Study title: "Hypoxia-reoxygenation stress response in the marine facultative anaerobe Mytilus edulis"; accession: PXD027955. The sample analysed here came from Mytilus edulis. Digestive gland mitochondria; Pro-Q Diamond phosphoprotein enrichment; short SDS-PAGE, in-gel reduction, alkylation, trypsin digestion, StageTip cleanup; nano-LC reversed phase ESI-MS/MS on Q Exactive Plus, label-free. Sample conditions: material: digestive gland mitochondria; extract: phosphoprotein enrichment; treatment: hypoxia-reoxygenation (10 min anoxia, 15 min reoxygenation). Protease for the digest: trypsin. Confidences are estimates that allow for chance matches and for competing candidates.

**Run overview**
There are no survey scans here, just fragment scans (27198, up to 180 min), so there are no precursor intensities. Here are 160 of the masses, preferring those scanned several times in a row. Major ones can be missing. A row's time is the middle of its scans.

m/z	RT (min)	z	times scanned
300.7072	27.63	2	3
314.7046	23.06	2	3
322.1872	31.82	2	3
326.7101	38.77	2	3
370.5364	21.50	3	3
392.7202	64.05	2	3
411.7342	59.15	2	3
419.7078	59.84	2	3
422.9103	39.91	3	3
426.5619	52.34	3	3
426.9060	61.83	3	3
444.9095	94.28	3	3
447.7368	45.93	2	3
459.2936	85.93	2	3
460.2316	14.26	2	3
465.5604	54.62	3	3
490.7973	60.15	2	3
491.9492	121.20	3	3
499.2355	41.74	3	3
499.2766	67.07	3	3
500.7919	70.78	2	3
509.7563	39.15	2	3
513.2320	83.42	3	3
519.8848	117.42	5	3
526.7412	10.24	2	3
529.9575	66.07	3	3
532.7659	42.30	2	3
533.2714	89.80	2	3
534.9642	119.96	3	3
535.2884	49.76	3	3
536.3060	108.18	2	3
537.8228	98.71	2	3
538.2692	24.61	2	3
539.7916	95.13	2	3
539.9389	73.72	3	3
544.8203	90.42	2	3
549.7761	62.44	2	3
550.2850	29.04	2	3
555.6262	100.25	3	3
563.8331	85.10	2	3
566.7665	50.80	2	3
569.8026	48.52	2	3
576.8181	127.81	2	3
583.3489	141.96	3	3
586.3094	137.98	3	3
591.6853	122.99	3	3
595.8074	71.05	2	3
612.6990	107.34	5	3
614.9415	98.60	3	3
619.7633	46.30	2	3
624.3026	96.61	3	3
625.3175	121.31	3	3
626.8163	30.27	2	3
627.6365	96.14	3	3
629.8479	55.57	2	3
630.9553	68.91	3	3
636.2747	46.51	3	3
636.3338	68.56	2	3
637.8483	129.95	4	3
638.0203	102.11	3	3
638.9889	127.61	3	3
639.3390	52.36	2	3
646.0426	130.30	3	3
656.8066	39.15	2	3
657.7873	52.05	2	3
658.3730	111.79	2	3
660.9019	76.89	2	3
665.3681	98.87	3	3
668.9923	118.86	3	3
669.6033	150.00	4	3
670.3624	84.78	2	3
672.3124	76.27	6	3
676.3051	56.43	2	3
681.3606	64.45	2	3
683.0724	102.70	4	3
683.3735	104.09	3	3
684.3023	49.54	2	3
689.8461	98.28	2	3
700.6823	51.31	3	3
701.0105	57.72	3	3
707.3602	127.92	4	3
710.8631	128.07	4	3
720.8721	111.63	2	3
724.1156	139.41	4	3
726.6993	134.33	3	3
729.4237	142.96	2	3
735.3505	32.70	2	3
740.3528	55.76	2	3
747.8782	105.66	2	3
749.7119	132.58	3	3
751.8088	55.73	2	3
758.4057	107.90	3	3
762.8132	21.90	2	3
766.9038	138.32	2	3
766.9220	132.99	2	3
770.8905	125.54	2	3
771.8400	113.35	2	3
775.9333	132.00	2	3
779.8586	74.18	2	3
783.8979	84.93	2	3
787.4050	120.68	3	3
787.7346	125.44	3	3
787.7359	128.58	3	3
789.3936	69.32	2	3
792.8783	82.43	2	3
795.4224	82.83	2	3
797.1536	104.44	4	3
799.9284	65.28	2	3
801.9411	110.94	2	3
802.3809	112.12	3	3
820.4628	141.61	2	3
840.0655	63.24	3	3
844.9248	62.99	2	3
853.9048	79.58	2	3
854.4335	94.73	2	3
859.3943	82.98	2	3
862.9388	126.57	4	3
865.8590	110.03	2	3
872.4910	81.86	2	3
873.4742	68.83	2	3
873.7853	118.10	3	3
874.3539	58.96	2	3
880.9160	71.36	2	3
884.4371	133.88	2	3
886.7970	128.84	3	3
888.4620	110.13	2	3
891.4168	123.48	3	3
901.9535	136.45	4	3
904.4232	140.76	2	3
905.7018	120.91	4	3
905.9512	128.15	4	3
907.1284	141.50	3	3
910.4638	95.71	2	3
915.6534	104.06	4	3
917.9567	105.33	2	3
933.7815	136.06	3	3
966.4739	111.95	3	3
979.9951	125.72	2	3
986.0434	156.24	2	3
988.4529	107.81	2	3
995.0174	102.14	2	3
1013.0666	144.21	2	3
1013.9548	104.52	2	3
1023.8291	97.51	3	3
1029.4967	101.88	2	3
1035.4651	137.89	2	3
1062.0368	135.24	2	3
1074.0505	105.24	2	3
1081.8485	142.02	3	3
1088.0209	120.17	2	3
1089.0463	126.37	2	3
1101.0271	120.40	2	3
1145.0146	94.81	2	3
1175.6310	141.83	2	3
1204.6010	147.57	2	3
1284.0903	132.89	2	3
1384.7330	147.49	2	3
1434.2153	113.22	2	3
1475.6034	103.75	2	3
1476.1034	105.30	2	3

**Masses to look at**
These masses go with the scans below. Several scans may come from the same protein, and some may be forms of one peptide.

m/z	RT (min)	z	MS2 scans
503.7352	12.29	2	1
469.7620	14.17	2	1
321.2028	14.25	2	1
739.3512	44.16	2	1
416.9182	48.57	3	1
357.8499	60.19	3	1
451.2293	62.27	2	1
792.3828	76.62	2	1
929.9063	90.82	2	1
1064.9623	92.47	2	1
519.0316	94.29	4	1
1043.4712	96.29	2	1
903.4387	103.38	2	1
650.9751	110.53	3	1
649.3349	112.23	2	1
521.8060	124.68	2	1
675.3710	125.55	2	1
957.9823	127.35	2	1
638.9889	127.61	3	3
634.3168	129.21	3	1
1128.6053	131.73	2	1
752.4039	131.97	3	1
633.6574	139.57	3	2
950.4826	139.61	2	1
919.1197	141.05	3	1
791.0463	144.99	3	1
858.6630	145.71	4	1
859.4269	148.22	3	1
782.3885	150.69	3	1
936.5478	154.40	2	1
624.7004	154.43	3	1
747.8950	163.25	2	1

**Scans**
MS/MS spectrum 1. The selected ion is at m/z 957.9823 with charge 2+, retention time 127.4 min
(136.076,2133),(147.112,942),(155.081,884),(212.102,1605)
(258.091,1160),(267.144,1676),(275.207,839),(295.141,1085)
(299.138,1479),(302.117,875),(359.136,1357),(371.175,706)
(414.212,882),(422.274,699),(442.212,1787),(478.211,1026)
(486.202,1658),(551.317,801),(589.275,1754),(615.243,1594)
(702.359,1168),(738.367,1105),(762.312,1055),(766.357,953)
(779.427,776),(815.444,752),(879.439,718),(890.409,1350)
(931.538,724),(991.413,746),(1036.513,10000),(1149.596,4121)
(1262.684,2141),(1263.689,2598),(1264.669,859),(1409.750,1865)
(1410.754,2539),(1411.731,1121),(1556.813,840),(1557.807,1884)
Possible peptides:
  GPGM[Oxidation]FFILPC[Carbamidomethyl]LDEFKK (prob. 99%)
Marked peaks: 147.112: y1, 155.081: b2, 212.102: b3, 258.091: int(PC[Carbamidomethyl]), 275.207: y2, 295.141: b4-CH4SO, 302.117: int(PGM[Oxidation]), 359.136: b4, 371.175: int(LPC[Carbamidomethyl]), 422.274: y3, 486.202: int(PC[Carbamidomethyl]LD), 551.317: y4, 589.275: b6-CH4SO, 615.243: int(PC[Carbamidomethyl]LDE), 702.359: b7-CH4SO, 738.367: a7, 762.312: int(PC[Carbamidomethyl]LDEF), 766.357: b7, 779.427: y6, 815.444: b8-CH4SO, 879.439: b8, 1036.513: y8, 1149.596: y9, 1262.684: y10, 1263.689: y10 isotope, 1409.750: y11, 1410.754: y11 isotope, 1556.813: y12

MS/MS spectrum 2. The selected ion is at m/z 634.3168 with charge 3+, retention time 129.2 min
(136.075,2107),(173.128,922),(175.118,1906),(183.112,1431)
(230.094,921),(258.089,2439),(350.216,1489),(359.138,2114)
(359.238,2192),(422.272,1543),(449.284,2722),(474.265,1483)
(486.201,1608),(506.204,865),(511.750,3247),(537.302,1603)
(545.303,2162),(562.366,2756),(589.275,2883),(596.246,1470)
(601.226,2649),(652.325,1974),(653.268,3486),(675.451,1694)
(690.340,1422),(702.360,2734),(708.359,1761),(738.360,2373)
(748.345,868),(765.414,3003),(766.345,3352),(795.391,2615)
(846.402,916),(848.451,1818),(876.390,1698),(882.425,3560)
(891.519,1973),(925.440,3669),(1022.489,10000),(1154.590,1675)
Possible peptides:
  GPGM[Oxidation]FFILPC[Carbamidomethyl]LDDFKK (prob. 99%)
Marked peaks: 359.138: b4, 422.272: y3, 486.201: int(PC[Carbamidomethyl]LD), 506.204: b5, 511.750: y8++, 537.302: y4, 589.275: b6-CH4SO, 596.246: int(PGM[Oxidation]FF), 601.226: int(PC[Carbamidomethyl]LDD), 652.325: y5, 653.268: b6, 702.360: b7-CH4SO, 738.360: a7, 748.345: b7-H2O, 765.414: y6, 766.345: b7, 925.440: y7, 1022.489: y8

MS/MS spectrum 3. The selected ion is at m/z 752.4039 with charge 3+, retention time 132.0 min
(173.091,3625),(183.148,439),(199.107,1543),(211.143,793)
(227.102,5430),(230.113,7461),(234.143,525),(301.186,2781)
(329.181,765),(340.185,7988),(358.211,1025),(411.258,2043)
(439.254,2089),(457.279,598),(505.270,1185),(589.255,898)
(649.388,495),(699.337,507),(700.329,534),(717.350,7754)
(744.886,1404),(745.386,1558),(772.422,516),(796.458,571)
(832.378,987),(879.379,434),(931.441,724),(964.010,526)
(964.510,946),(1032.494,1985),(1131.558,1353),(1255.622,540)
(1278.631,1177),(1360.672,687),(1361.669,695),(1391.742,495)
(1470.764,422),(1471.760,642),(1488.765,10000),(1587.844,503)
Possible peptides:
  TAGVPELVPLFVTVDPDRDSK (prob. 99%)
Marked peaks: 173.091: b2, 183.148: int(PL-CO), 199.107: int(PE-CO), 211.143: int(PL), 227.102: int(PE), 230.113: b3, 234.143: y2, 301.186: a4, 329.181: b4, 340.185: int(PEL), 358.211: int(PLF), 439.254: int(VPEL), 457.279: int(VPLF), 505.270: y4, 649.388: int(PELVPL), 699.337: y6-H2O, 700.329: y6-NH3, 717.350: y6, 744.886: y13++, 745.386: y13++ isotope, 832.378: y7, 931.441: y8, 964.010: y17++, 964.510: y17++ isotope, 1032.494: y9, 1131.558: y10, 1278.631: y11, 1470.764: y13-H2O, 1471.760: y13-H2O isotope, 1488.765: y13, 1587.844: y14

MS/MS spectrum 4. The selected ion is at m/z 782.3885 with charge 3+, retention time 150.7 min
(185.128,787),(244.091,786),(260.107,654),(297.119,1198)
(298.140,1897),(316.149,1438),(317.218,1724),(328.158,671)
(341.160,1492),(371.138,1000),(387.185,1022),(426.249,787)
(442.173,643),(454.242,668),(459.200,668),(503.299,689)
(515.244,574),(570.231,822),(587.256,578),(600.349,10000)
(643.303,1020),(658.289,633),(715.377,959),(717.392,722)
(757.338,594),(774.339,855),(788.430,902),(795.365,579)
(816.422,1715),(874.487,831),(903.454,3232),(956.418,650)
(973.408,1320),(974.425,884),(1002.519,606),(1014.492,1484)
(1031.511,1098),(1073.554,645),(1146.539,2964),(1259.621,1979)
Possible peptides:
  DSIAQQMQAILDQSTDPWGIK (prob. 99%)
Marked peaks: 185.128: int(IA), 244.091: int(DQ), 260.107: int(QM), 298.140: b3-H2O, 316.149: b3, 317.218: y3, 328.158: int(AQQ), 341.160: int(PWG), 387.185: b4, 454.242: int(PWGI), 459.200: int(AQQM), 503.299: y4, 515.244: b5, 600.349: y5, 643.303: b6, 715.377: y6, 774.339: b7, 816.422: y7, 903.454: y8, 956.418: b9-NH3, 1014.492: y9-NH3, 1031.511: y9, 1146.539: y10, 1259.621: y11

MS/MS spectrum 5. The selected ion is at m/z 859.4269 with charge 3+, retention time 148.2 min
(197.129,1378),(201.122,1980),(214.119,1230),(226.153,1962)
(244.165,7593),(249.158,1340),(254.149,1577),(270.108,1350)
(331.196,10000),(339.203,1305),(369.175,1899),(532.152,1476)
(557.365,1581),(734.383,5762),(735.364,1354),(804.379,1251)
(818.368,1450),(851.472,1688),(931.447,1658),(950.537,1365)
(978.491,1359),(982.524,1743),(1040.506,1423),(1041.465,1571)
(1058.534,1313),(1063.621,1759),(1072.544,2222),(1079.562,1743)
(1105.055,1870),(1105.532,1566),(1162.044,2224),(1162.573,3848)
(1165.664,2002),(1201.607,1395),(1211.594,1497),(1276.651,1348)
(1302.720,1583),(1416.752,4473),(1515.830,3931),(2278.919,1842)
Possible peptides:
  GPVDEDGDYIVDHTIVMYLISPK (prob. 99%)
Marked peaks: 197.129: int(PV), 201.122: int(IS), 226.153: a3, 244.165: y2, 254.149: b3, 331.196: y3, 369.175: b4, 557.365: y5, 851.472: y7, 950.537: y8, 982.524: y17++, 1063.621: y9, 1162.044: y20++, 1211.594: y21++, 1416.752: y12, 1515.830: y13

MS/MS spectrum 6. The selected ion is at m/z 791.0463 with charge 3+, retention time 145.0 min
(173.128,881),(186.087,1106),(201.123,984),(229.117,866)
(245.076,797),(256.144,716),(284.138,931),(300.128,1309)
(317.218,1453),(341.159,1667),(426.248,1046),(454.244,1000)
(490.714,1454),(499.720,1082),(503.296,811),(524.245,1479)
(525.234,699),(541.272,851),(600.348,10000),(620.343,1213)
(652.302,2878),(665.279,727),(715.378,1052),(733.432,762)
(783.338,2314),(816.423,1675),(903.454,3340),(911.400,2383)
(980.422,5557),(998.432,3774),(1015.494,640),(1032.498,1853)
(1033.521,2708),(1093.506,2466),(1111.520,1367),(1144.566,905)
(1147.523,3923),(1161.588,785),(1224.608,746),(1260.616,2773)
Possible peptides:
  DSIAHQMQSILDESTDPWGIK (prob. 99%)
Marked peaks: 173.128: int(SI-CO), 201.123: int(SI), 229.117: int(LD), 245.076: int(DE), 256.144: int(PW-CO), 284.138: int(PW), 317.218: y3, 341.159: int(PWG), 454.244: int(PWGI), 490.714: b9-H2O++, 499.720: b9++, 503.296: y4, 524.245: b5, 600.348: y5, 652.302: b6, 715.378: y6, 783.338: b7, 816.423: y7, 903.454: y8, 911.400: b8, 980.422: b9-H2O, 998.432: b9, 1032.498: y9, 1093.506: b10-H2O, 1111.520: b10, 1147.523: y10, 1224.608: b11, 1260.616: y11

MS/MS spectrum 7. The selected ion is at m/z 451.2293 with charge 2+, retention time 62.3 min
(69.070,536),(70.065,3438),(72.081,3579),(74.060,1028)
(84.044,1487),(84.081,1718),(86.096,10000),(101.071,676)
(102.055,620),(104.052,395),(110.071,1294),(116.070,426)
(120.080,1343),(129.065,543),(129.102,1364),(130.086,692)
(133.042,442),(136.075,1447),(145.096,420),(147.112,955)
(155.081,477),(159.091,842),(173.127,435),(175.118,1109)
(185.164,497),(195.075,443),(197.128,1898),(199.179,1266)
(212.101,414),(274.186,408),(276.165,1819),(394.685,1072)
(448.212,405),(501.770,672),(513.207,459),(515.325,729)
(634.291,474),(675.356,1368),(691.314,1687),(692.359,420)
Possible peptides:
  IPGWGDTR (prob. 99%)
Marked peaks: 70.065: imm P, 74.060: imm T, 86.096: imm L/I, 155.081: int(PG), 159.091: imm W, 175.118: y1, 276.165: y2, 394.685: y7++, 448.212: y4, 513.207: int(PGWGD), 634.291: y5, 691.314: y6

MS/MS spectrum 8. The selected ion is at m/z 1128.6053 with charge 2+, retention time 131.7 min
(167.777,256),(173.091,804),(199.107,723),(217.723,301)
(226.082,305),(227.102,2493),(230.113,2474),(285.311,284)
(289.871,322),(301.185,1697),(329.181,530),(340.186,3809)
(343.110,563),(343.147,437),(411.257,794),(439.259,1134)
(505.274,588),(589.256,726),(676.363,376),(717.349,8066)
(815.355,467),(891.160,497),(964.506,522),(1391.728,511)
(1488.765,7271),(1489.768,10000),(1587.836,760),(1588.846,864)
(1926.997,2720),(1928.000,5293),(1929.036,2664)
Possible peptides:
  TAGVPELVPLFVTVDPDRDSK isolated at M+1 (prob. 90%)
Marked peaks: 173.091: b2, 199.107: int(PE-CO), 227.102: int(PE), 230.113: b3, 301.185: a4, 329.181: b4, 340.186: int(PEL), 505.274: y4, 717.349: y6, 815.355: y7-NH3, 1391.728: y12, 1488.765: y13, 1489.768: y13 isotope, 1587.836: y14, 1588.846: y14 isotope, 1926.997: y17, 1928.000: y17 isotope

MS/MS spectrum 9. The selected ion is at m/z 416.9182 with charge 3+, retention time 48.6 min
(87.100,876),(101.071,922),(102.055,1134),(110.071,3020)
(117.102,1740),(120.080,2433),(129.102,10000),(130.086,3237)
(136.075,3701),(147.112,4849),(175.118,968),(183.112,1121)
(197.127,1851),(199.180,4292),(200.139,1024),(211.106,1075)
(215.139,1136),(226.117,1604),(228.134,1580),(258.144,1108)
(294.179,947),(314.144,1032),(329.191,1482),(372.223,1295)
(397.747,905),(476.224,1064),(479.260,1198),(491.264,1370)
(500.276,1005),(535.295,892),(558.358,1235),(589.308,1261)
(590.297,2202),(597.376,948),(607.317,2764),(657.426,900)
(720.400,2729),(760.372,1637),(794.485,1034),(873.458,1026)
Possible peptides:
  VQVQHVANLIK (prob. 99%)
Marked peaks: 101.071: imm Q, 110.071: imm H, 129.102: y1-H2O, 130.086: y1-NH3, 147.112: y1, 200.139: a2, 211.106: b2-NH3, 228.134: b2, 397.747: y7++, 558.358: y5, 657.426: y6, 794.485: y7

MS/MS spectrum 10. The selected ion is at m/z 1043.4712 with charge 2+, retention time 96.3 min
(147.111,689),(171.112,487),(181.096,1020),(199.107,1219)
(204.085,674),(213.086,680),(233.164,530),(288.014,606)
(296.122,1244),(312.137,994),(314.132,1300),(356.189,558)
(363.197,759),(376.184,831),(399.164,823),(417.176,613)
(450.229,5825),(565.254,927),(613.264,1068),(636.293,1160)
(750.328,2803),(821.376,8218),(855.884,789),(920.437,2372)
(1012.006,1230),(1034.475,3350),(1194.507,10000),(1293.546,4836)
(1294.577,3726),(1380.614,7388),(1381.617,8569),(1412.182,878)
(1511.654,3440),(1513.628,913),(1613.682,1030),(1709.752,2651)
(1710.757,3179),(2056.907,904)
Possible peptides:
  IFDPTMSVCNVENADSSTR (prob. 99%)
Marked peaks: 233.164: a2, 296.122: int(DPT-H2O), 314.132: int(DPT), 363.197: y3, 376.184: b3, 417.176: int(PTMS), 450.229: y4, 565.254: y5, 636.293: y6, 750.328: y7, 855.884: y16++, 1034.475: parent-H2O++, 1294.577: y12, 1381.617: y13, 1613.682: y15, 1710.757: y16

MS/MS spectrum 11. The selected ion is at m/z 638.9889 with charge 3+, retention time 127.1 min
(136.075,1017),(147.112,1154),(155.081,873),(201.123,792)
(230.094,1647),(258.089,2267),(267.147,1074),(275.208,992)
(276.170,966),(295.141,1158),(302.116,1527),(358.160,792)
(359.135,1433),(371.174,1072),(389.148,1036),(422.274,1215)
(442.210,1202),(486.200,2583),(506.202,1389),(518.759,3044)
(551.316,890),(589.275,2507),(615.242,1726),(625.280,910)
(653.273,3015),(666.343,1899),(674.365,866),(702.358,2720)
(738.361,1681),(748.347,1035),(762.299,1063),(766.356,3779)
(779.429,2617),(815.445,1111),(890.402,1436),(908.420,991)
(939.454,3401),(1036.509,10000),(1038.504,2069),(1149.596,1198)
Same neutral mass as scan 1, in a different charge state and at about the same time. Recurring here: scan 1's b7, y1, y2, y3, y4, y6, y8 and y9.
Possible peptides:
  GPGM[Oxidation]FFILPC[Carbamidomethyl]LDEFKK (prob. 98%)
Marked peaks: 147.112: y1, 155.081: b2, 230.094: int(PC[Carbamidomethyl]-CO), 258.089: int(PC[Carbamidomethyl]), 275.208: y2, 276.170: int(FK), 295.141: b4-CH4SO, 302.116: int(PGM[Oxidation]), 358.160: int(LDE), 359.135: b4, 371.174: int(LPC[Carbamidomethyl]), 389.148: int(C[Carbamidomethyl]LD), 422.274: y3, 486.200: int(PC[Carbamidomethyl]LD), 506.202: b5, 518.759: y8++, 551.316: y4, 589.275: b6-CH4SO, 615.242: int(PC[Carbamidomethyl]LDE), 625.280: a6, 653.273: b6, 666.343: y5, 702.358: b7-CH4SO, 738.361: a7, 748.347: b7-H2O, 766.356: b7, 779.429: y6, 815.445: b8-CH4SO, 939.454: y7, 1036.509: y8, 1149.596: y9

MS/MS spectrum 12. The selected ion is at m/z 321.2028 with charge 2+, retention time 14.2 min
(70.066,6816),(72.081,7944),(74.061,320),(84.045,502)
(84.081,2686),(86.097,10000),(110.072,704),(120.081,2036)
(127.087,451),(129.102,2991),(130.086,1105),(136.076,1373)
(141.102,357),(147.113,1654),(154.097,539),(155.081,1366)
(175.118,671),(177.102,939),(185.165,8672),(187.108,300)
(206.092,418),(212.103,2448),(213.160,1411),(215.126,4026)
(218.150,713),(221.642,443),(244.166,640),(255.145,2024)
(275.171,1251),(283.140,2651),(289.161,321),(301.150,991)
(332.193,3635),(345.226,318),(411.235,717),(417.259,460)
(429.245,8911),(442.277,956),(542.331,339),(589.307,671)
Possible peptides:
  VLPGGAK (prob. 99%)
Marked peaks: 70.066: imm P, 72.081: imm V, 84.081: imm K-NH3, 86.097: imm L/I, 127.087: int(PG-CO), 129.102: y1-H2O, 130.086: y1-NH3, 147.113: y1, 155.081: int(PG), 185.165: a2, 212.103: int(PGG), 213.160: b2, 215.126: y5++, 218.150: y2, 275.171: y3, 283.140: int(PGGA), 332.193: y4, 429.245: y5, 542.331: y6

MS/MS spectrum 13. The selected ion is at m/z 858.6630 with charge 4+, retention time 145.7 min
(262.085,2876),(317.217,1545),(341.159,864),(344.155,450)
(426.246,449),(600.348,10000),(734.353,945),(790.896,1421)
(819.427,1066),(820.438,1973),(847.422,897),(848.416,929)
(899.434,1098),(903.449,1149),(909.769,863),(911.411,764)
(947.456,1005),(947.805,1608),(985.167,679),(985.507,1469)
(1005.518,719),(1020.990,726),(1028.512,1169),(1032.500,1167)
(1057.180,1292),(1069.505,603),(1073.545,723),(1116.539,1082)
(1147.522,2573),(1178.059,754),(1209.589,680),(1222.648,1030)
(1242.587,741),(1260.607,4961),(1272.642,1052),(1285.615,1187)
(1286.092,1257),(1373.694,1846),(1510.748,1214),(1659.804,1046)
Possible peptides:
  NM[Oxidation]SEILTDRDSIAAQMQHILDESTDPWGIK isolated at M+1 (prob. 85%)
Marked peaks: 262.085: b2, 317.217: y3, 341.159: int(PWG), 600.348: y5, 903.449: y8, 909.769: y24+++, 947.456: y25+++, 985.167: y26+++, 985.507: y26+++ isotope, 1032.500: y9, 1057.180: y28+++, 1147.522: y10, 1178.059: y21++, 1242.587: y11-H2O, 1260.607: y11, 1373.694: y12, 1510.748: y13

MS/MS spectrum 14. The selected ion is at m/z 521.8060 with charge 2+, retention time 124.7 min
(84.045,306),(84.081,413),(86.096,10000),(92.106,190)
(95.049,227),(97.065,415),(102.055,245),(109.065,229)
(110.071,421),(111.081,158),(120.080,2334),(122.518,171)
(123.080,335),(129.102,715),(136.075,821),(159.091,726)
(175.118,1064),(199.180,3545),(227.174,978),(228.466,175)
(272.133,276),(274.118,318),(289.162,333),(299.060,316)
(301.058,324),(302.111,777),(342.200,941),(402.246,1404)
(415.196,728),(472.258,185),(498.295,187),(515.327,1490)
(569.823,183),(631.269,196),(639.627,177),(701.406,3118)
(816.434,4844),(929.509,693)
Possible peptides:
  LLDWLINR (prob. 99%)
Marked peaks: 86.096: imm L/I, 159.091: imm W, 175.118: y1, 199.180: a2, 227.174: b2, 272.133: y2-NH3, 274.118: int(DW-CO), 289.162: y2, 302.111: int(DW), 342.200: b3, 402.246: y3, 415.196: int(LDW), 498.295: y4-NH3, 515.327: y4, 701.406: y5, 816.434: y6, 929.509: y7

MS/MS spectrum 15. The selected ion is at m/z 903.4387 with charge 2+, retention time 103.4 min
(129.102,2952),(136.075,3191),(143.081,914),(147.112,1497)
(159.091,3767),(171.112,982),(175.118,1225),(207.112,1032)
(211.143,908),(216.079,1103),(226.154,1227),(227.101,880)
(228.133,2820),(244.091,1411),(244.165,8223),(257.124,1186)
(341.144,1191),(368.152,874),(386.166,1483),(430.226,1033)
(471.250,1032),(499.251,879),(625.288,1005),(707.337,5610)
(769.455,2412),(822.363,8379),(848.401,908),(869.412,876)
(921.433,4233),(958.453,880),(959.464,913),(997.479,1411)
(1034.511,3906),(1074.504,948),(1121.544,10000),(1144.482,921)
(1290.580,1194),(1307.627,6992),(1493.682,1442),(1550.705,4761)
Possible peptides:
  AAIGGEWSLVDYNGEPK (prob. 99%)
Marked peaks: 129.102: y1-H2O, 136.075: imm Y, 143.081: b2, 147.112: y1, 159.091: imm W, 171.112: int(IG), 226.154: y2-H2O, 227.101: int(EP), 228.133: int(IGG), 244.091: int(GGE), 244.165: y2, 430.226: y4, 499.251: b6, 707.337: y6, 822.363: y7, 921.433: y8, 1034.511: y9, 1121.544: y10, 1290.580: y11-NH3, 1307.627: y11, 1493.682: y13, 1550.705: y14

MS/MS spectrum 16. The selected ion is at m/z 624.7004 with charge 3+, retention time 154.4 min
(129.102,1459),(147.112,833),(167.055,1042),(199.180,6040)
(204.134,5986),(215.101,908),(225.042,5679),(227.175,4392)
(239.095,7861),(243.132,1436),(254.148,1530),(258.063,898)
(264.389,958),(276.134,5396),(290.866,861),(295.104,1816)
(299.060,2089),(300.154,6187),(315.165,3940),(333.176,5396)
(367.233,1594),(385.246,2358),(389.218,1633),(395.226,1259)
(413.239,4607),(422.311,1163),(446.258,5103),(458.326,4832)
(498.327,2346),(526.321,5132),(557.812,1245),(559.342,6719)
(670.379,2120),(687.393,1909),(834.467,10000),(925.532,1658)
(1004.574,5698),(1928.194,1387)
Possible peptides:
  LLEGLITQGLFQLLEGK (prob. 99%)
Marked peaks: 129.102: y1-H2O, 147.112: y1, 199.180: a2, 204.134: y2, 227.175: b2, 243.132: int(LE), 276.134: int(FQ), 300.154: int(LEG), 315.165: y3-H2O, 333.176: y3, 389.218: int(LFQ), 395.226: b4-H2O, 413.239: b4, 446.258: y4, 498.327: a5, 526.321: b5, 557.812: y10-H2O++, 559.342: y5, 670.379: y6-NH3, 687.393: y6, 834.467: y7, 925.532: b9, 1004.574: y9

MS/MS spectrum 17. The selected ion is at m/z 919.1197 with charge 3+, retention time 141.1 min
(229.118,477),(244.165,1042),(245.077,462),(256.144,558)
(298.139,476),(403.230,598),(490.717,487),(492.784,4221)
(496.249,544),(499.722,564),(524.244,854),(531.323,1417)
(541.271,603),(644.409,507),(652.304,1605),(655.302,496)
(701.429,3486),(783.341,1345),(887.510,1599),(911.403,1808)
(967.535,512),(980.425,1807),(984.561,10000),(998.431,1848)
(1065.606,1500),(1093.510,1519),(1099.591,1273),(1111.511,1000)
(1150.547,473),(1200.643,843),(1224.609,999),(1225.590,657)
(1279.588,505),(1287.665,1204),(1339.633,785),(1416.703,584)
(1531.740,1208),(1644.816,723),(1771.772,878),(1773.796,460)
Against scan 6, the neutral mass is about 384.22 Da heavier. The peaks in common include that scan's b5, b6, b7, b8, b9, b9++, b10 and b11. Moved by the same mass: scan 6's y3 to 701.429 (y6 here), y4 to 887.510 (y7 here), y5 to 984.561 (y8 here), y6 to 1099.591 (y9 here), y7 to 1200.643 (y10 here).
Possible peptides:
  DSIAHQMQSILDESTDPWGIKVER (prob. 99%)
Marked peaks: 229.118: int(LD), 245.077: int(DE), 298.139: b3-H2O, 403.230: y3, 490.717: b9-H2O++, 492.784: y8++, 496.249: a5, 499.722: b9++, 524.244: b5, 531.323: y4, 644.409: y5, 652.304: b6, 701.429: y6, 783.341: b7, 887.510: y7, 911.403: b8, 967.535: y8-NH3, 980.425: b9-H2O, 984.561: y8, 998.431: b9, 1093.510: b10-H2O, 1099.591: y9, 1111.511: b10, 1200.643: y10, 1224.609: b11, 1287.665: y11, 1339.633: b12, 1416.703: y12, 1531.740: y13, 1644.816: y14, 1771.772: b16

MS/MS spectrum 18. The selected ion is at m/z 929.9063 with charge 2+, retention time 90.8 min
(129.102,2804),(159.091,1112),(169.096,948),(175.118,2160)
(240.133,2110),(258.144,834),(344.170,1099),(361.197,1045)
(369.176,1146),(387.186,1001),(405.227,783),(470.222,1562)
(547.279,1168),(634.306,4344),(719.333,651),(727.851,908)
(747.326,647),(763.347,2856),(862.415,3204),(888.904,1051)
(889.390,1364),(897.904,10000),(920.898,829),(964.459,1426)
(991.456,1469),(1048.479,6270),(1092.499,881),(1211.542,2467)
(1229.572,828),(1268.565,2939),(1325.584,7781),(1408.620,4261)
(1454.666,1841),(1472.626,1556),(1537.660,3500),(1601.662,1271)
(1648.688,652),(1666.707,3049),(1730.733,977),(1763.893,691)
Possible peptides:
  KEEM[Oxidation]GGYGEVESWWR (prob. 99%)
Marked peaks: 159.091: imm W, 175.118: y1, 240.133: b2-H2O, 258.144: b2, 344.170: y2-NH3, 361.197: y2, 369.176: b3-H2O, 387.186: b3, 470.222: b4-CH4SO, 547.279: y3, 634.306: y4, 747.326: b7-CH4SO, 763.347: y5, 862.415: y6, 897.904: parent-CH4SO++, 920.898: parent-H2O++, 991.456: y7, 1048.479: y8, 1211.542: y9, 1268.565: y10, 1325.584: y11, 1408.620: y12-CH4SO, 1472.626: y12, 1537.660: y13-CH4SO, 1601.662: y13, 1666.707: y14-CH4SO

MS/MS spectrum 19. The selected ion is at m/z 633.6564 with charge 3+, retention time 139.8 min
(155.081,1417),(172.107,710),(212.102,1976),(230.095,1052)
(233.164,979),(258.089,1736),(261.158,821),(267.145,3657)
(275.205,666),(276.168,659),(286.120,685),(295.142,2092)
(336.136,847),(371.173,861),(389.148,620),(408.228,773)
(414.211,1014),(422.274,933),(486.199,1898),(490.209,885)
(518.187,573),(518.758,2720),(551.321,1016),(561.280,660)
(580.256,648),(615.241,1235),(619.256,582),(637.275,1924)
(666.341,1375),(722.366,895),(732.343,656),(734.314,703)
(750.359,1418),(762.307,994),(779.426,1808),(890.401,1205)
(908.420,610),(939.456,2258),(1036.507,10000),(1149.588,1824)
Relative to scan 11, this peptide measures about 16.00 Da lighter. The peaks in common include scan 11's y3, y4, y5, y6, y7, y8, y8++ and y9. Shifted by that mass: scan 11's b5 to 490.209, b6 to 637.275, b7 to 750.359.
Possible peptides:
  GPGMFFILPC[Carbamidomethyl]LDEFKK (prob. 99%)
Marked peaks: 155.081: b2, 212.102: b3, 230.095: int(PC[Carbamidomethyl]-CO), 233.164: int(FI-CO), 258.089: int(PC[Carbamidomethyl]), 261.158: int(FI), 275.205: y2, 276.168: int(FK), 286.120: int(PGM), 295.142: int(FF), 336.136: int(GMF), 371.173: int(LPC[Carbamidomethyl]), 389.148: int(C[Carbamidomethyl]LD), 408.228: int(FFI), 422.274: y3, 486.199: int(PC[Carbamidomethyl]LD), 490.209: b5, 518.187: int(C[Carbamidomethyl]LDE), 518.758: y8++, 551.321: y4, 580.256: int(PGMFF), 615.241: int(PC[Carbamidomethyl]LDE), 637.275: b6, 666.341: y5, 722.366: a7, 732.343: b7-H2O, 750.359: b7, 762.307: int(PC[Carbamidomethyl]LDEF), 779.426: y6, 939.456: y7, 1036.507: y8, 1149.588: y9

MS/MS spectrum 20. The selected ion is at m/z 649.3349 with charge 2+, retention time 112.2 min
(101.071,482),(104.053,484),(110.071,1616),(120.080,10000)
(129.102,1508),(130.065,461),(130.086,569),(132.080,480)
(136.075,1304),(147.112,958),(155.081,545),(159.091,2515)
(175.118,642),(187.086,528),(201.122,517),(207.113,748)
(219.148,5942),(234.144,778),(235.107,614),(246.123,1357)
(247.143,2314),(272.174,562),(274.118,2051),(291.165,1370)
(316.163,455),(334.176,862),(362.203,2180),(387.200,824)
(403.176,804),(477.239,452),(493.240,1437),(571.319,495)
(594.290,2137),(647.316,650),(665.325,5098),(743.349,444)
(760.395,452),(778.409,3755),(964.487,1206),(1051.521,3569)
Possible peptides:
  VFSWLATMAGSK (prob. 99%)
Marked peaks: 104.053: imm M, 120.080: imm F, 129.102: y1-H2O, 130.086: y1-NH3, 147.112: y1, 159.091: imm W, 207.113: int(FS-CO), 219.148: a2, 234.144: y2, 235.107: int(FS), 246.123: int(SW-CO), 247.143: b2, 274.118: int(SW), 291.165: y3, 316.163: b3-H2O, 334.176: b3, 362.203: y4, 387.200: int(SWL), 493.240: y5, 594.290: y6, 647.316: y7-H2O, 665.325: y7, 760.395: y8-H2O, 778.409: y8, 964.487: y9, 1051.521: y10

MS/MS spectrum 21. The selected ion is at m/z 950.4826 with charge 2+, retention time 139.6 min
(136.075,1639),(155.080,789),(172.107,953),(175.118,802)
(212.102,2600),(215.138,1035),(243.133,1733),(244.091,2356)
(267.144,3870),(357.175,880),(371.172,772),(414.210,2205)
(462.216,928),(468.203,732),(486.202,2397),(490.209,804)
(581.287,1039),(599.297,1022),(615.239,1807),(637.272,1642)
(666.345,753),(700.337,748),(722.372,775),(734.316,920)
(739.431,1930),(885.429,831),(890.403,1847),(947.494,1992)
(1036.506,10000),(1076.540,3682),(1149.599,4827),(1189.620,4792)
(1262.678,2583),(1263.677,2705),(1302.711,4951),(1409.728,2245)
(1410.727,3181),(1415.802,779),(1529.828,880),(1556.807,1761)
Possible peptides:
  GPGMFFILPC[Carbamidomethyl]LDEFKK isolated at M+1 (prob. 99%)
Marked peaks: 155.080: b2, 212.102: b3, 371.172: int(LPC[Carbamidomethyl]), 462.216: a5, 486.202: int(PC[Carbamidomethyl]LD), 490.209: b5, 615.239: int(PC[Carbamidomethyl]LDE), 637.272: b6, 666.345: y5, 1036.506: y8, 1149.599: y9, 1262.678: y10, 1263.677: y10 isotope, 1409.728: y11, 1410.727: y11 isotope, 1556.807: y12

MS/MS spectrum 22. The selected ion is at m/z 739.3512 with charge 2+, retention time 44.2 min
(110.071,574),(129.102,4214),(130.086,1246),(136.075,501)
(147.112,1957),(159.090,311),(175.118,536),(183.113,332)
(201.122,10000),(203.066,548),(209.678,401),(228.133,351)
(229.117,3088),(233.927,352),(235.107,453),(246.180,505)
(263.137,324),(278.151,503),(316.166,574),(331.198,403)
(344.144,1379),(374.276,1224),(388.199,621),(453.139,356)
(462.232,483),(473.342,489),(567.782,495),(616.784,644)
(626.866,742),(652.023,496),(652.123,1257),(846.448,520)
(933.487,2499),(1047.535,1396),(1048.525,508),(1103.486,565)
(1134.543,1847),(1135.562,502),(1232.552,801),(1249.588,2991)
Possible peptides:
  DIDSNSEDEVKVK (prob. 99%)
Marked peaks: 129.102: y1-H2O, 130.086: y1-NH3, 147.112: y1, 201.122: a2, 203.066: int(DS), 229.117: b2, 246.180: y2, 344.144: b3, 374.276: y3, 473.342: y4, 567.782: y10++, 616.784: y11-NH3++, 846.448: y7, 933.487: y8, 1047.535: y9, 1134.543: y10, 1249.588: y11

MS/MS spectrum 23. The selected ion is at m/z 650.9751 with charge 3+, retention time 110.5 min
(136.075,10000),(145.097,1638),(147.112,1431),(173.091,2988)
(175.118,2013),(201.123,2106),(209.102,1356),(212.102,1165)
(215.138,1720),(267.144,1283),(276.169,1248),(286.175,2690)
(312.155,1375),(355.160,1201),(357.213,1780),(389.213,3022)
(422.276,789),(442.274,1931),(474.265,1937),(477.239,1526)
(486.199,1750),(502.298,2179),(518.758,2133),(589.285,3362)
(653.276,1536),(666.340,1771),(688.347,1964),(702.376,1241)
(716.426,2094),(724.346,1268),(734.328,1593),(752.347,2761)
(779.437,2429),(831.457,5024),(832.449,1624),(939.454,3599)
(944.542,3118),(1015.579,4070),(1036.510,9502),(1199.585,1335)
Possible peptides:
  GPGM[Oxidation]FFVYPC[Carbamidomethyl]LDEFKK (prob. 99%)
Marked peaks: 136.075: imm Y, 147.112: y1, 212.102: b3, 276.169: int(FK), 422.276: y3, 486.199: int(PC[Carbamidomethyl]LD), 518.758: y8++, 653.276: b6, 666.340: y5, 688.347: b7-CH4SO, 724.346: a7, 734.328: b7-H2O, 752.347: b7, 779.437: y6, 939.454: y7, 1036.510: y8, 1199.585: y9

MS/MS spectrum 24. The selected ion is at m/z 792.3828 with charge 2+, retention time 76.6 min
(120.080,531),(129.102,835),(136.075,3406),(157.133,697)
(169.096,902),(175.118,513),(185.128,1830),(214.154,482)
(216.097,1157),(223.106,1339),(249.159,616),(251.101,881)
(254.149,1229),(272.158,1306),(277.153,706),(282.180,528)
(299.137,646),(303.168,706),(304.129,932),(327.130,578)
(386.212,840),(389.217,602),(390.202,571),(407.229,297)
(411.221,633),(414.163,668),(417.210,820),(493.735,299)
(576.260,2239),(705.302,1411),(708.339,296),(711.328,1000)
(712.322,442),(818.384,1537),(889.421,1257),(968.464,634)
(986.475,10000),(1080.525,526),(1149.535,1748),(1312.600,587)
Possible peptides:
  LASYYPALEGQDEK (prob. 99%)
Marked peaks: 129.102: y1-H2O, 136.075: imm Y, 157.133: a2, 169.096: int(PA), 185.128: b2, 223.106: int(SY-CO), 251.101: int(SY), 254.149: b3-H2O, 272.158: b3, 282.180: int(PAL), 299.137: int(YY-CO), 327.130: int(YY), 411.221: int(PALE), 414.163: int(SYY), 417.210: b4-H2O, 576.260: y5, 705.302: y6, 818.384: y7, 889.421: y8, 968.464: y9-H2O, 986.475: y9, 1149.535: y10, 1312.600: y11

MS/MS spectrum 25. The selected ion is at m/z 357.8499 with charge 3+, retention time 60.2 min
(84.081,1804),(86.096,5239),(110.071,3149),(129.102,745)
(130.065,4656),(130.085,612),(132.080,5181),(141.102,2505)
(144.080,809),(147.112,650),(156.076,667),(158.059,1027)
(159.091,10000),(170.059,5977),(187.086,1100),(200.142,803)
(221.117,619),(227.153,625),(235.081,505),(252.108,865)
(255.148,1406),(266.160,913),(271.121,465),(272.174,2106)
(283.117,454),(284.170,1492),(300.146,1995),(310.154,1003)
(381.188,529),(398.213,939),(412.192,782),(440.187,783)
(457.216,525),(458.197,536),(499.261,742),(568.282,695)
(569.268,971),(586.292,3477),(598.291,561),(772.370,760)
Possible peptides:
  WLWSTNHK (prob. 99%)
Marked peaks: 84.081: imm K-NH3, 86.096: imm L/I, 110.071: imm H, 129.102: y1-H2O, 130.085: y1-NH3, 147.112: y1, 159.091: imm W, 252.108: int(NH), 266.160: y2-H2O, 272.174: a2, 284.170: y2, 381.188: y3-NH3, 398.213: y3, 440.187: int(STNH), 499.261: y4, 568.282: y5-H2O, 569.268: y5-NH3, 586.292: y5, 772.370: y6

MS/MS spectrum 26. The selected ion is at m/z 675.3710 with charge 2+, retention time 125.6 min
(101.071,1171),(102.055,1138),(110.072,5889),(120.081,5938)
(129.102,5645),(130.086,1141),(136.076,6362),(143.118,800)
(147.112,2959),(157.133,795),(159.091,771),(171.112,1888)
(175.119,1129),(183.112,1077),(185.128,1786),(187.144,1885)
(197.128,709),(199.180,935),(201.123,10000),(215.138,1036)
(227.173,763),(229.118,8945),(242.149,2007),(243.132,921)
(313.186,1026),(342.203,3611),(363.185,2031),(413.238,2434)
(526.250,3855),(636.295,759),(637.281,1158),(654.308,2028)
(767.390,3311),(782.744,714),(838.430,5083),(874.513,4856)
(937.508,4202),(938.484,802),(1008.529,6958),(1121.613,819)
Possible peptides:
  DLIAVAIQYSEK (prob. 99%)
Marked peaks: 101.071: imm Q, 102.055: imm E, 129.102: y1-H2O, 130.086: y1-NH3, 136.076: imm Y, 143.118: int(AV-CO), 147.112: y1, 157.133: int(IA-CO), 171.112: int(AV), 185.128: int(IA), 199.180: int(LI-CO), 201.123: a2, 227.173: int(LI), 229.118: b2, 242.149: int(IQ), 313.186: int(AIQ), 342.203: b3, 363.185: y3, 413.238: b4, 526.250: y4, 636.295: y5-H2O, 637.281: y5-NH3, 654.308: y5, 767.390: y6, 838.430: y7, 937.508: y8, 1008.529: y9, 1121.613: y10

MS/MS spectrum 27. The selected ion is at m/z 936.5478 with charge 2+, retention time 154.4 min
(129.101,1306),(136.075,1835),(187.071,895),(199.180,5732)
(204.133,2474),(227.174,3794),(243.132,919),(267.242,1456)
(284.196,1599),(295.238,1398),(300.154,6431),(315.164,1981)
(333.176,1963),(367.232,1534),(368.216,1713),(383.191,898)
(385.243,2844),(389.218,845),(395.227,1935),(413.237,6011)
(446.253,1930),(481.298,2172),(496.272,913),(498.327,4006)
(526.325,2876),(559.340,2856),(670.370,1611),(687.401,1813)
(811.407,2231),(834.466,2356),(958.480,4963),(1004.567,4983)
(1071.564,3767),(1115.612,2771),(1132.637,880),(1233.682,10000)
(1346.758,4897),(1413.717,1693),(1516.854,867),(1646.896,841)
Same neutral mass as scan 16, in a different charge state and at about the same time. The peaks in common include that scan's b5, y2, y3, y4, y5, y6, y7 and y9.
Possible peptides:
  LLEGLITQGLFQLLEGK (prob. 99%)
Marked peaks: 129.101: y1-H2O, 187.071: int(EG), 199.180: a2, 204.133: y2, 227.174: b2, 243.132: int(LE), 284.196: int(GLI), 300.154: int(LEG), 315.164: y3-H2O, 333.176: y3, 385.243: a4, 389.218: int(LFQ), 395.227: b4-H2O, 413.237: b4, 446.253: y4, 498.327: a5, 526.325: b5, 559.340: y5, 670.370: y6-NH3, 687.401: y6, 834.466: y7, 1004.567: y9, 1115.612: y10-NH3, 1132.637: y10, 1233.682: y11, 1346.758: y12, 1516.854: y14

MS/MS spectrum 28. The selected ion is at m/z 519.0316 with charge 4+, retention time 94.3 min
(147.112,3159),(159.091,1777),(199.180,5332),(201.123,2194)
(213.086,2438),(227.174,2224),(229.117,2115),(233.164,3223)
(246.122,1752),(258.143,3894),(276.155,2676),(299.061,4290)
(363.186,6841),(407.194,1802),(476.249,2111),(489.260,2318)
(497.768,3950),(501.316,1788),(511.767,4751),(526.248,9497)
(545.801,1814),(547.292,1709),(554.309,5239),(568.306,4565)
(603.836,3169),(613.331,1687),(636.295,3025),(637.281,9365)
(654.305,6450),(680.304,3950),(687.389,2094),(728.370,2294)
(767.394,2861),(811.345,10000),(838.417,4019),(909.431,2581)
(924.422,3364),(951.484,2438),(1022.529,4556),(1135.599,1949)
Possible peptides:
  LDTQHKDLIAVAIQYSEK isolated at M+1 (prob. 98%)
Marked peaks: 147.112: y1, 199.180: int(LI-CO), 201.123: a2, 227.174: int(LI), 229.117: b2, 258.143: y2-H2O, 276.155: y2, 363.186: y3, 476.249: b8++, 526.248: y4, 568.306: b10++, 636.295: y5-H2O, 637.281: y5-NH3, 654.305: y5, 767.394: y6, 951.484: b8, 1135.599: b10

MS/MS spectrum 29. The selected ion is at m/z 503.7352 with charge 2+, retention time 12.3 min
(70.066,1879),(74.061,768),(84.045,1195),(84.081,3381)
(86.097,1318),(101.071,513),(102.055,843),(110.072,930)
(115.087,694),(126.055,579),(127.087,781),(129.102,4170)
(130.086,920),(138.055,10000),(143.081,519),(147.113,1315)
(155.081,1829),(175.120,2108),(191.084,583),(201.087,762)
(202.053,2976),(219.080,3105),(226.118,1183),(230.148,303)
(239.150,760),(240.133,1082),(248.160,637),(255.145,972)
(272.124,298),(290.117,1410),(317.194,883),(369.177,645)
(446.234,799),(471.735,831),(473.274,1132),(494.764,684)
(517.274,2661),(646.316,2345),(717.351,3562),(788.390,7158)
Possible peptides:
  AM[Oxidation]AAEAEAAR (prob. 85%)
Marked peaks: 84.045: imm E-H2O, 102.055: imm E, 155.081: b2-CH4SO, 175.120: y1, 191.084: a2, 219.080: b2, 226.118: b3-CH4SO, 272.124: int(AAE), 290.117: b3, 317.194: y3, 446.234: y4, 471.735: parent-CH4SO++, 517.274: y5, 646.316: y6, 717.351: y7, 788.390: y8

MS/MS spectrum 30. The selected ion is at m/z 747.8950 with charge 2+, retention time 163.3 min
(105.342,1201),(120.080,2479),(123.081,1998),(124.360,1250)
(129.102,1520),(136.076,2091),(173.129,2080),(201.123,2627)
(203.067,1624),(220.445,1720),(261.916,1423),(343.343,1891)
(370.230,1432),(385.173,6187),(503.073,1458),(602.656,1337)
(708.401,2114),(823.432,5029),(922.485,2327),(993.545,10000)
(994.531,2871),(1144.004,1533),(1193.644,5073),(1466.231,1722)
Possible peptides:
  DSVTVAVDAVIYSR (prob. 90%)
Marked peaks: 136.076: imm Y, 173.129: int(VT-CO), 201.123: int(VT), 203.067: b2, 385.173: b4-H2O, 708.401: y6, 823.432: y7, 922.485: y8, 993.545: y9, 1193.644: y11

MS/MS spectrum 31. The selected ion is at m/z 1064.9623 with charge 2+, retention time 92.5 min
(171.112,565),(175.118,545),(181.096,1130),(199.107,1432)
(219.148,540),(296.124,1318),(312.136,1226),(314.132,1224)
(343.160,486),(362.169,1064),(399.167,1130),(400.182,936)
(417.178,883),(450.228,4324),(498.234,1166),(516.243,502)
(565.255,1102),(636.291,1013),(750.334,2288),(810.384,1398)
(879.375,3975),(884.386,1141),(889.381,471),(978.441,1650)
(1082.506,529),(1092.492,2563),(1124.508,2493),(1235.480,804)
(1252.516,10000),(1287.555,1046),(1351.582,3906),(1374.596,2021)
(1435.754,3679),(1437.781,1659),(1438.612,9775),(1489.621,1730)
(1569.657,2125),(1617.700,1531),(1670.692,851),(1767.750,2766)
Possible peptides:
  VFDPTMSVC[Carbamidomethyl]NVENADSSTR (prob. 99%)
Marked peaks: 171.112: int(PT-CO), 175.118: y1, 181.096: int(PT-H2O), 199.107: int(PT), 219.148: a2, 296.124: int(DPT-H2O), 314.132: int(DPT), 343.160: int(NVE), 362.169: b3, 417.178: int(PTMS), 450.228: y4, 516.243: int(PTMSV), 565.255: y5, 636.291: y6, 750.334: y7, 879.375: y8, 884.386: y16++, 978.441: y9, 1092.492: y10, 1235.480: y11-NH3, 1252.516: y11, 1351.582: y12, 1438.612: y13, 1569.657: y14, 1670.692: y15, 1767.750: y16

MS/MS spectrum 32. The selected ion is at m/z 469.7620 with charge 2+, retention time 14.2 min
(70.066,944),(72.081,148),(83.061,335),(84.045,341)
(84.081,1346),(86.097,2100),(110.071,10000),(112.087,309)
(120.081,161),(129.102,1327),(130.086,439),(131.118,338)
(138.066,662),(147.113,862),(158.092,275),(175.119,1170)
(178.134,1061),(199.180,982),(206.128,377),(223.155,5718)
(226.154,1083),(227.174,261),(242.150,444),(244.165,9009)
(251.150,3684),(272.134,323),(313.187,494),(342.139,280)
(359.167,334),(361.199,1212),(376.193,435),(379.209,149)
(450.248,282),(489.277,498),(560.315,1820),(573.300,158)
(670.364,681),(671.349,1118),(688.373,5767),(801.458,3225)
Possible peptides:
  HIQQREK (prob. 98%)
Marked peaks: 84.045: imm E-H2O, 84.081: imm K-NH3, 86.097: imm L/I, 110.071: imm H, 112.087: imm R-NH3, 129.102: y1-H2O, 130.086: y1-NH3, 147.113: y1, 223.155: a2, 242.150: int(IQ), 251.150: b2, 361.199: b3-H2O, 379.209: b3, 560.315: y4, 670.364: y5-H2O, 671.349: y5-NH3, 688.373: y5, 801.458: y6

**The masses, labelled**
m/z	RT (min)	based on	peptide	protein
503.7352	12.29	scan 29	AM[Oxidation]AAEAEAAR	STOM (A0A8S3QC09)
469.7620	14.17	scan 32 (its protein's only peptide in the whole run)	HIQQREK	Nuclear export mediator factor NEMF homolog,Nuclear export mediator factor NEMF,Nuclear export mediator factor Nemf,Ribosome quality control complex subunit 2 (A0A8S3UGQ1) (rests on one peptide)
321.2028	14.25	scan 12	VLPGGAK	STOM (A0A8S3T114)
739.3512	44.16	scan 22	DIDSNSEDEVKVK	PSMD11 (A0A8S3U5Z8)
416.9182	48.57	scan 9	VQVQHVANLIK	PSMD11 (A0A8S3U5Z8)
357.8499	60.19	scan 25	WLWSTNHK	COI
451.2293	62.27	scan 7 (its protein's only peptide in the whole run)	IPGWGDTR	LYPLA3 (A0A8S3R9I5) (rests on one peptide)
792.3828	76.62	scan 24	LASYYPALEGQDEK	Prostaglandin E synthase 2 (A0A8S3Q231)
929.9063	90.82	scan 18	KEEM[Oxidation]GGYGEVESWWR	COI
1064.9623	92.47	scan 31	VFDPTMSVC[Carbamidomethyl]NVENADSSTR	a variant or close relative of STOM (A0A8S3T114)
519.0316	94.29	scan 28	LDTQHKDLIAVAIQYSEK isolated at M+1	Dolichyl-diphosphooligosaccharide--protein glycosyltransferase subunit 1 (A0A8S3SIM7)
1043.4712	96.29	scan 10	IFDPTMSVCNVENADSSTR	STOM (A0A8S3T114)
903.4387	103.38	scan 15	AAIGGEWSLVDYNGEPK	SCO1 (A0A8S3REI6)
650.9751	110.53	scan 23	GPGM[Oxidation]FFVYPC[Carbamidomethyl]LDEFKK	a variant or close relative of STOM (A0A8S3T114)
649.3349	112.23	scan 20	VFSWLATMAGSK	COI
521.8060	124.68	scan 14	LLDWLINR	CDK5 regulatory subunit-associated protein 3 (A0A8S3QWQ3)
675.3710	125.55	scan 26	DLIAVAIQYSEK	Dolichyl-diphosphooligosaccharide--protein glycosyltransferase subunit 1 (A0A8S3SIM7)
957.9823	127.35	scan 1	GPGM[Oxidation]FFILPC[Carbamidomethyl]LDEFKK	STOM (A0A8S3T114)
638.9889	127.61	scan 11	GPGM[Oxidation]FFILPC[Carbamidomethyl]LDEFKK	STOM (A0A8S3T114)
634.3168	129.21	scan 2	GPGM[Oxidation]FFILPC[Carbamidomethyl]LDDFKK	a variant or close relative of STOM (A0A8S3T114)
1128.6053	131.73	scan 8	TAGVPELVPLFVTVDPDRDSK isolated at M+1	SCO1 (A0A8S3REI6)
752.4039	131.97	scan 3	TAGVPELVPLFVTVDPDRDSK	SCO1 (A0A8S3REI6)
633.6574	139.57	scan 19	GPGMFFILPC[Carbamidomethyl]LDEFKK	STOM (A0A8S3T114)
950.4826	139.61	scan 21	GPGMFFILPC[Carbamidomethyl]LDEFKK isolated at M+1	STOM (A0A8S3T114)
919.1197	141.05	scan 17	DSIAHQMQSILDESTDPWGIKVER	STOM (A0A8S3T114)
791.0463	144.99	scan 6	DSIAHQMQSILDESTDPWGIK	STOM (A0A8S3T114)
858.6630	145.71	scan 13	NM[Oxidation]SEILTDRDSIAAQMQHILDESTDPWGIK isolated at M+1	a variant or close relative of STOM (A0A8S3T114)
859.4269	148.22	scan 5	GPVDEDGDYIVDHTIVMYLISPK	SCO1 (A0A8S3REI6)
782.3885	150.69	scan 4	DSIAQQMQAILDQSTDPWGIK	a variant or close relative of STOM (A0A8S3T114)
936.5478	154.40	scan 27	LLEGLITQGLFQLLEGK	ATPeV1E (A0A8S3Q8I9)
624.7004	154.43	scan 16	LLEGLITQGLFQLLEGK	ATPeV1E (A0A8S3Q8I9)
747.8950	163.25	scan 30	DSVTVAVDAVIYSR	STOM (A0A8S3T114)

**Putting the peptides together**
- Scans 1, 2, 4, 6, 10, 11, 12, 13, 17, 19, 21, 23, 30 and 31: 11 peptides of STOM (MEDL_37492, A0A8S3T114) or of its close relatives.
- Scans 3, 5, 8 and 15: 3 peptides of SCO1 (MEDL_19602, A0A8S3REI6). These scans cover residues 153-169, 209-229 and 267-289 of its 318 residues.
- Scans 9 and 22: 2 peptides of PSMD11 (MEDL_53525, A0A8S3U5Z8). These scans cover residues 30-42 and 286-296 of its 363 residues.
- Scans 18, 20 and 25: 3 peptides of Cytochrome c oxidase subunit 1 (COI, P41774). These scans cover residues 7-21, 23-30 and 338-349 of its 551 residues.
- Scans 26 and 28: 2 peptides of Dolichyl-diphosphooligosaccharide--protein glycosyltransferase subunit 1 (MEDL_34984, A0A8S3SIM7). These scans cover residues 409-426 of its 462 residues.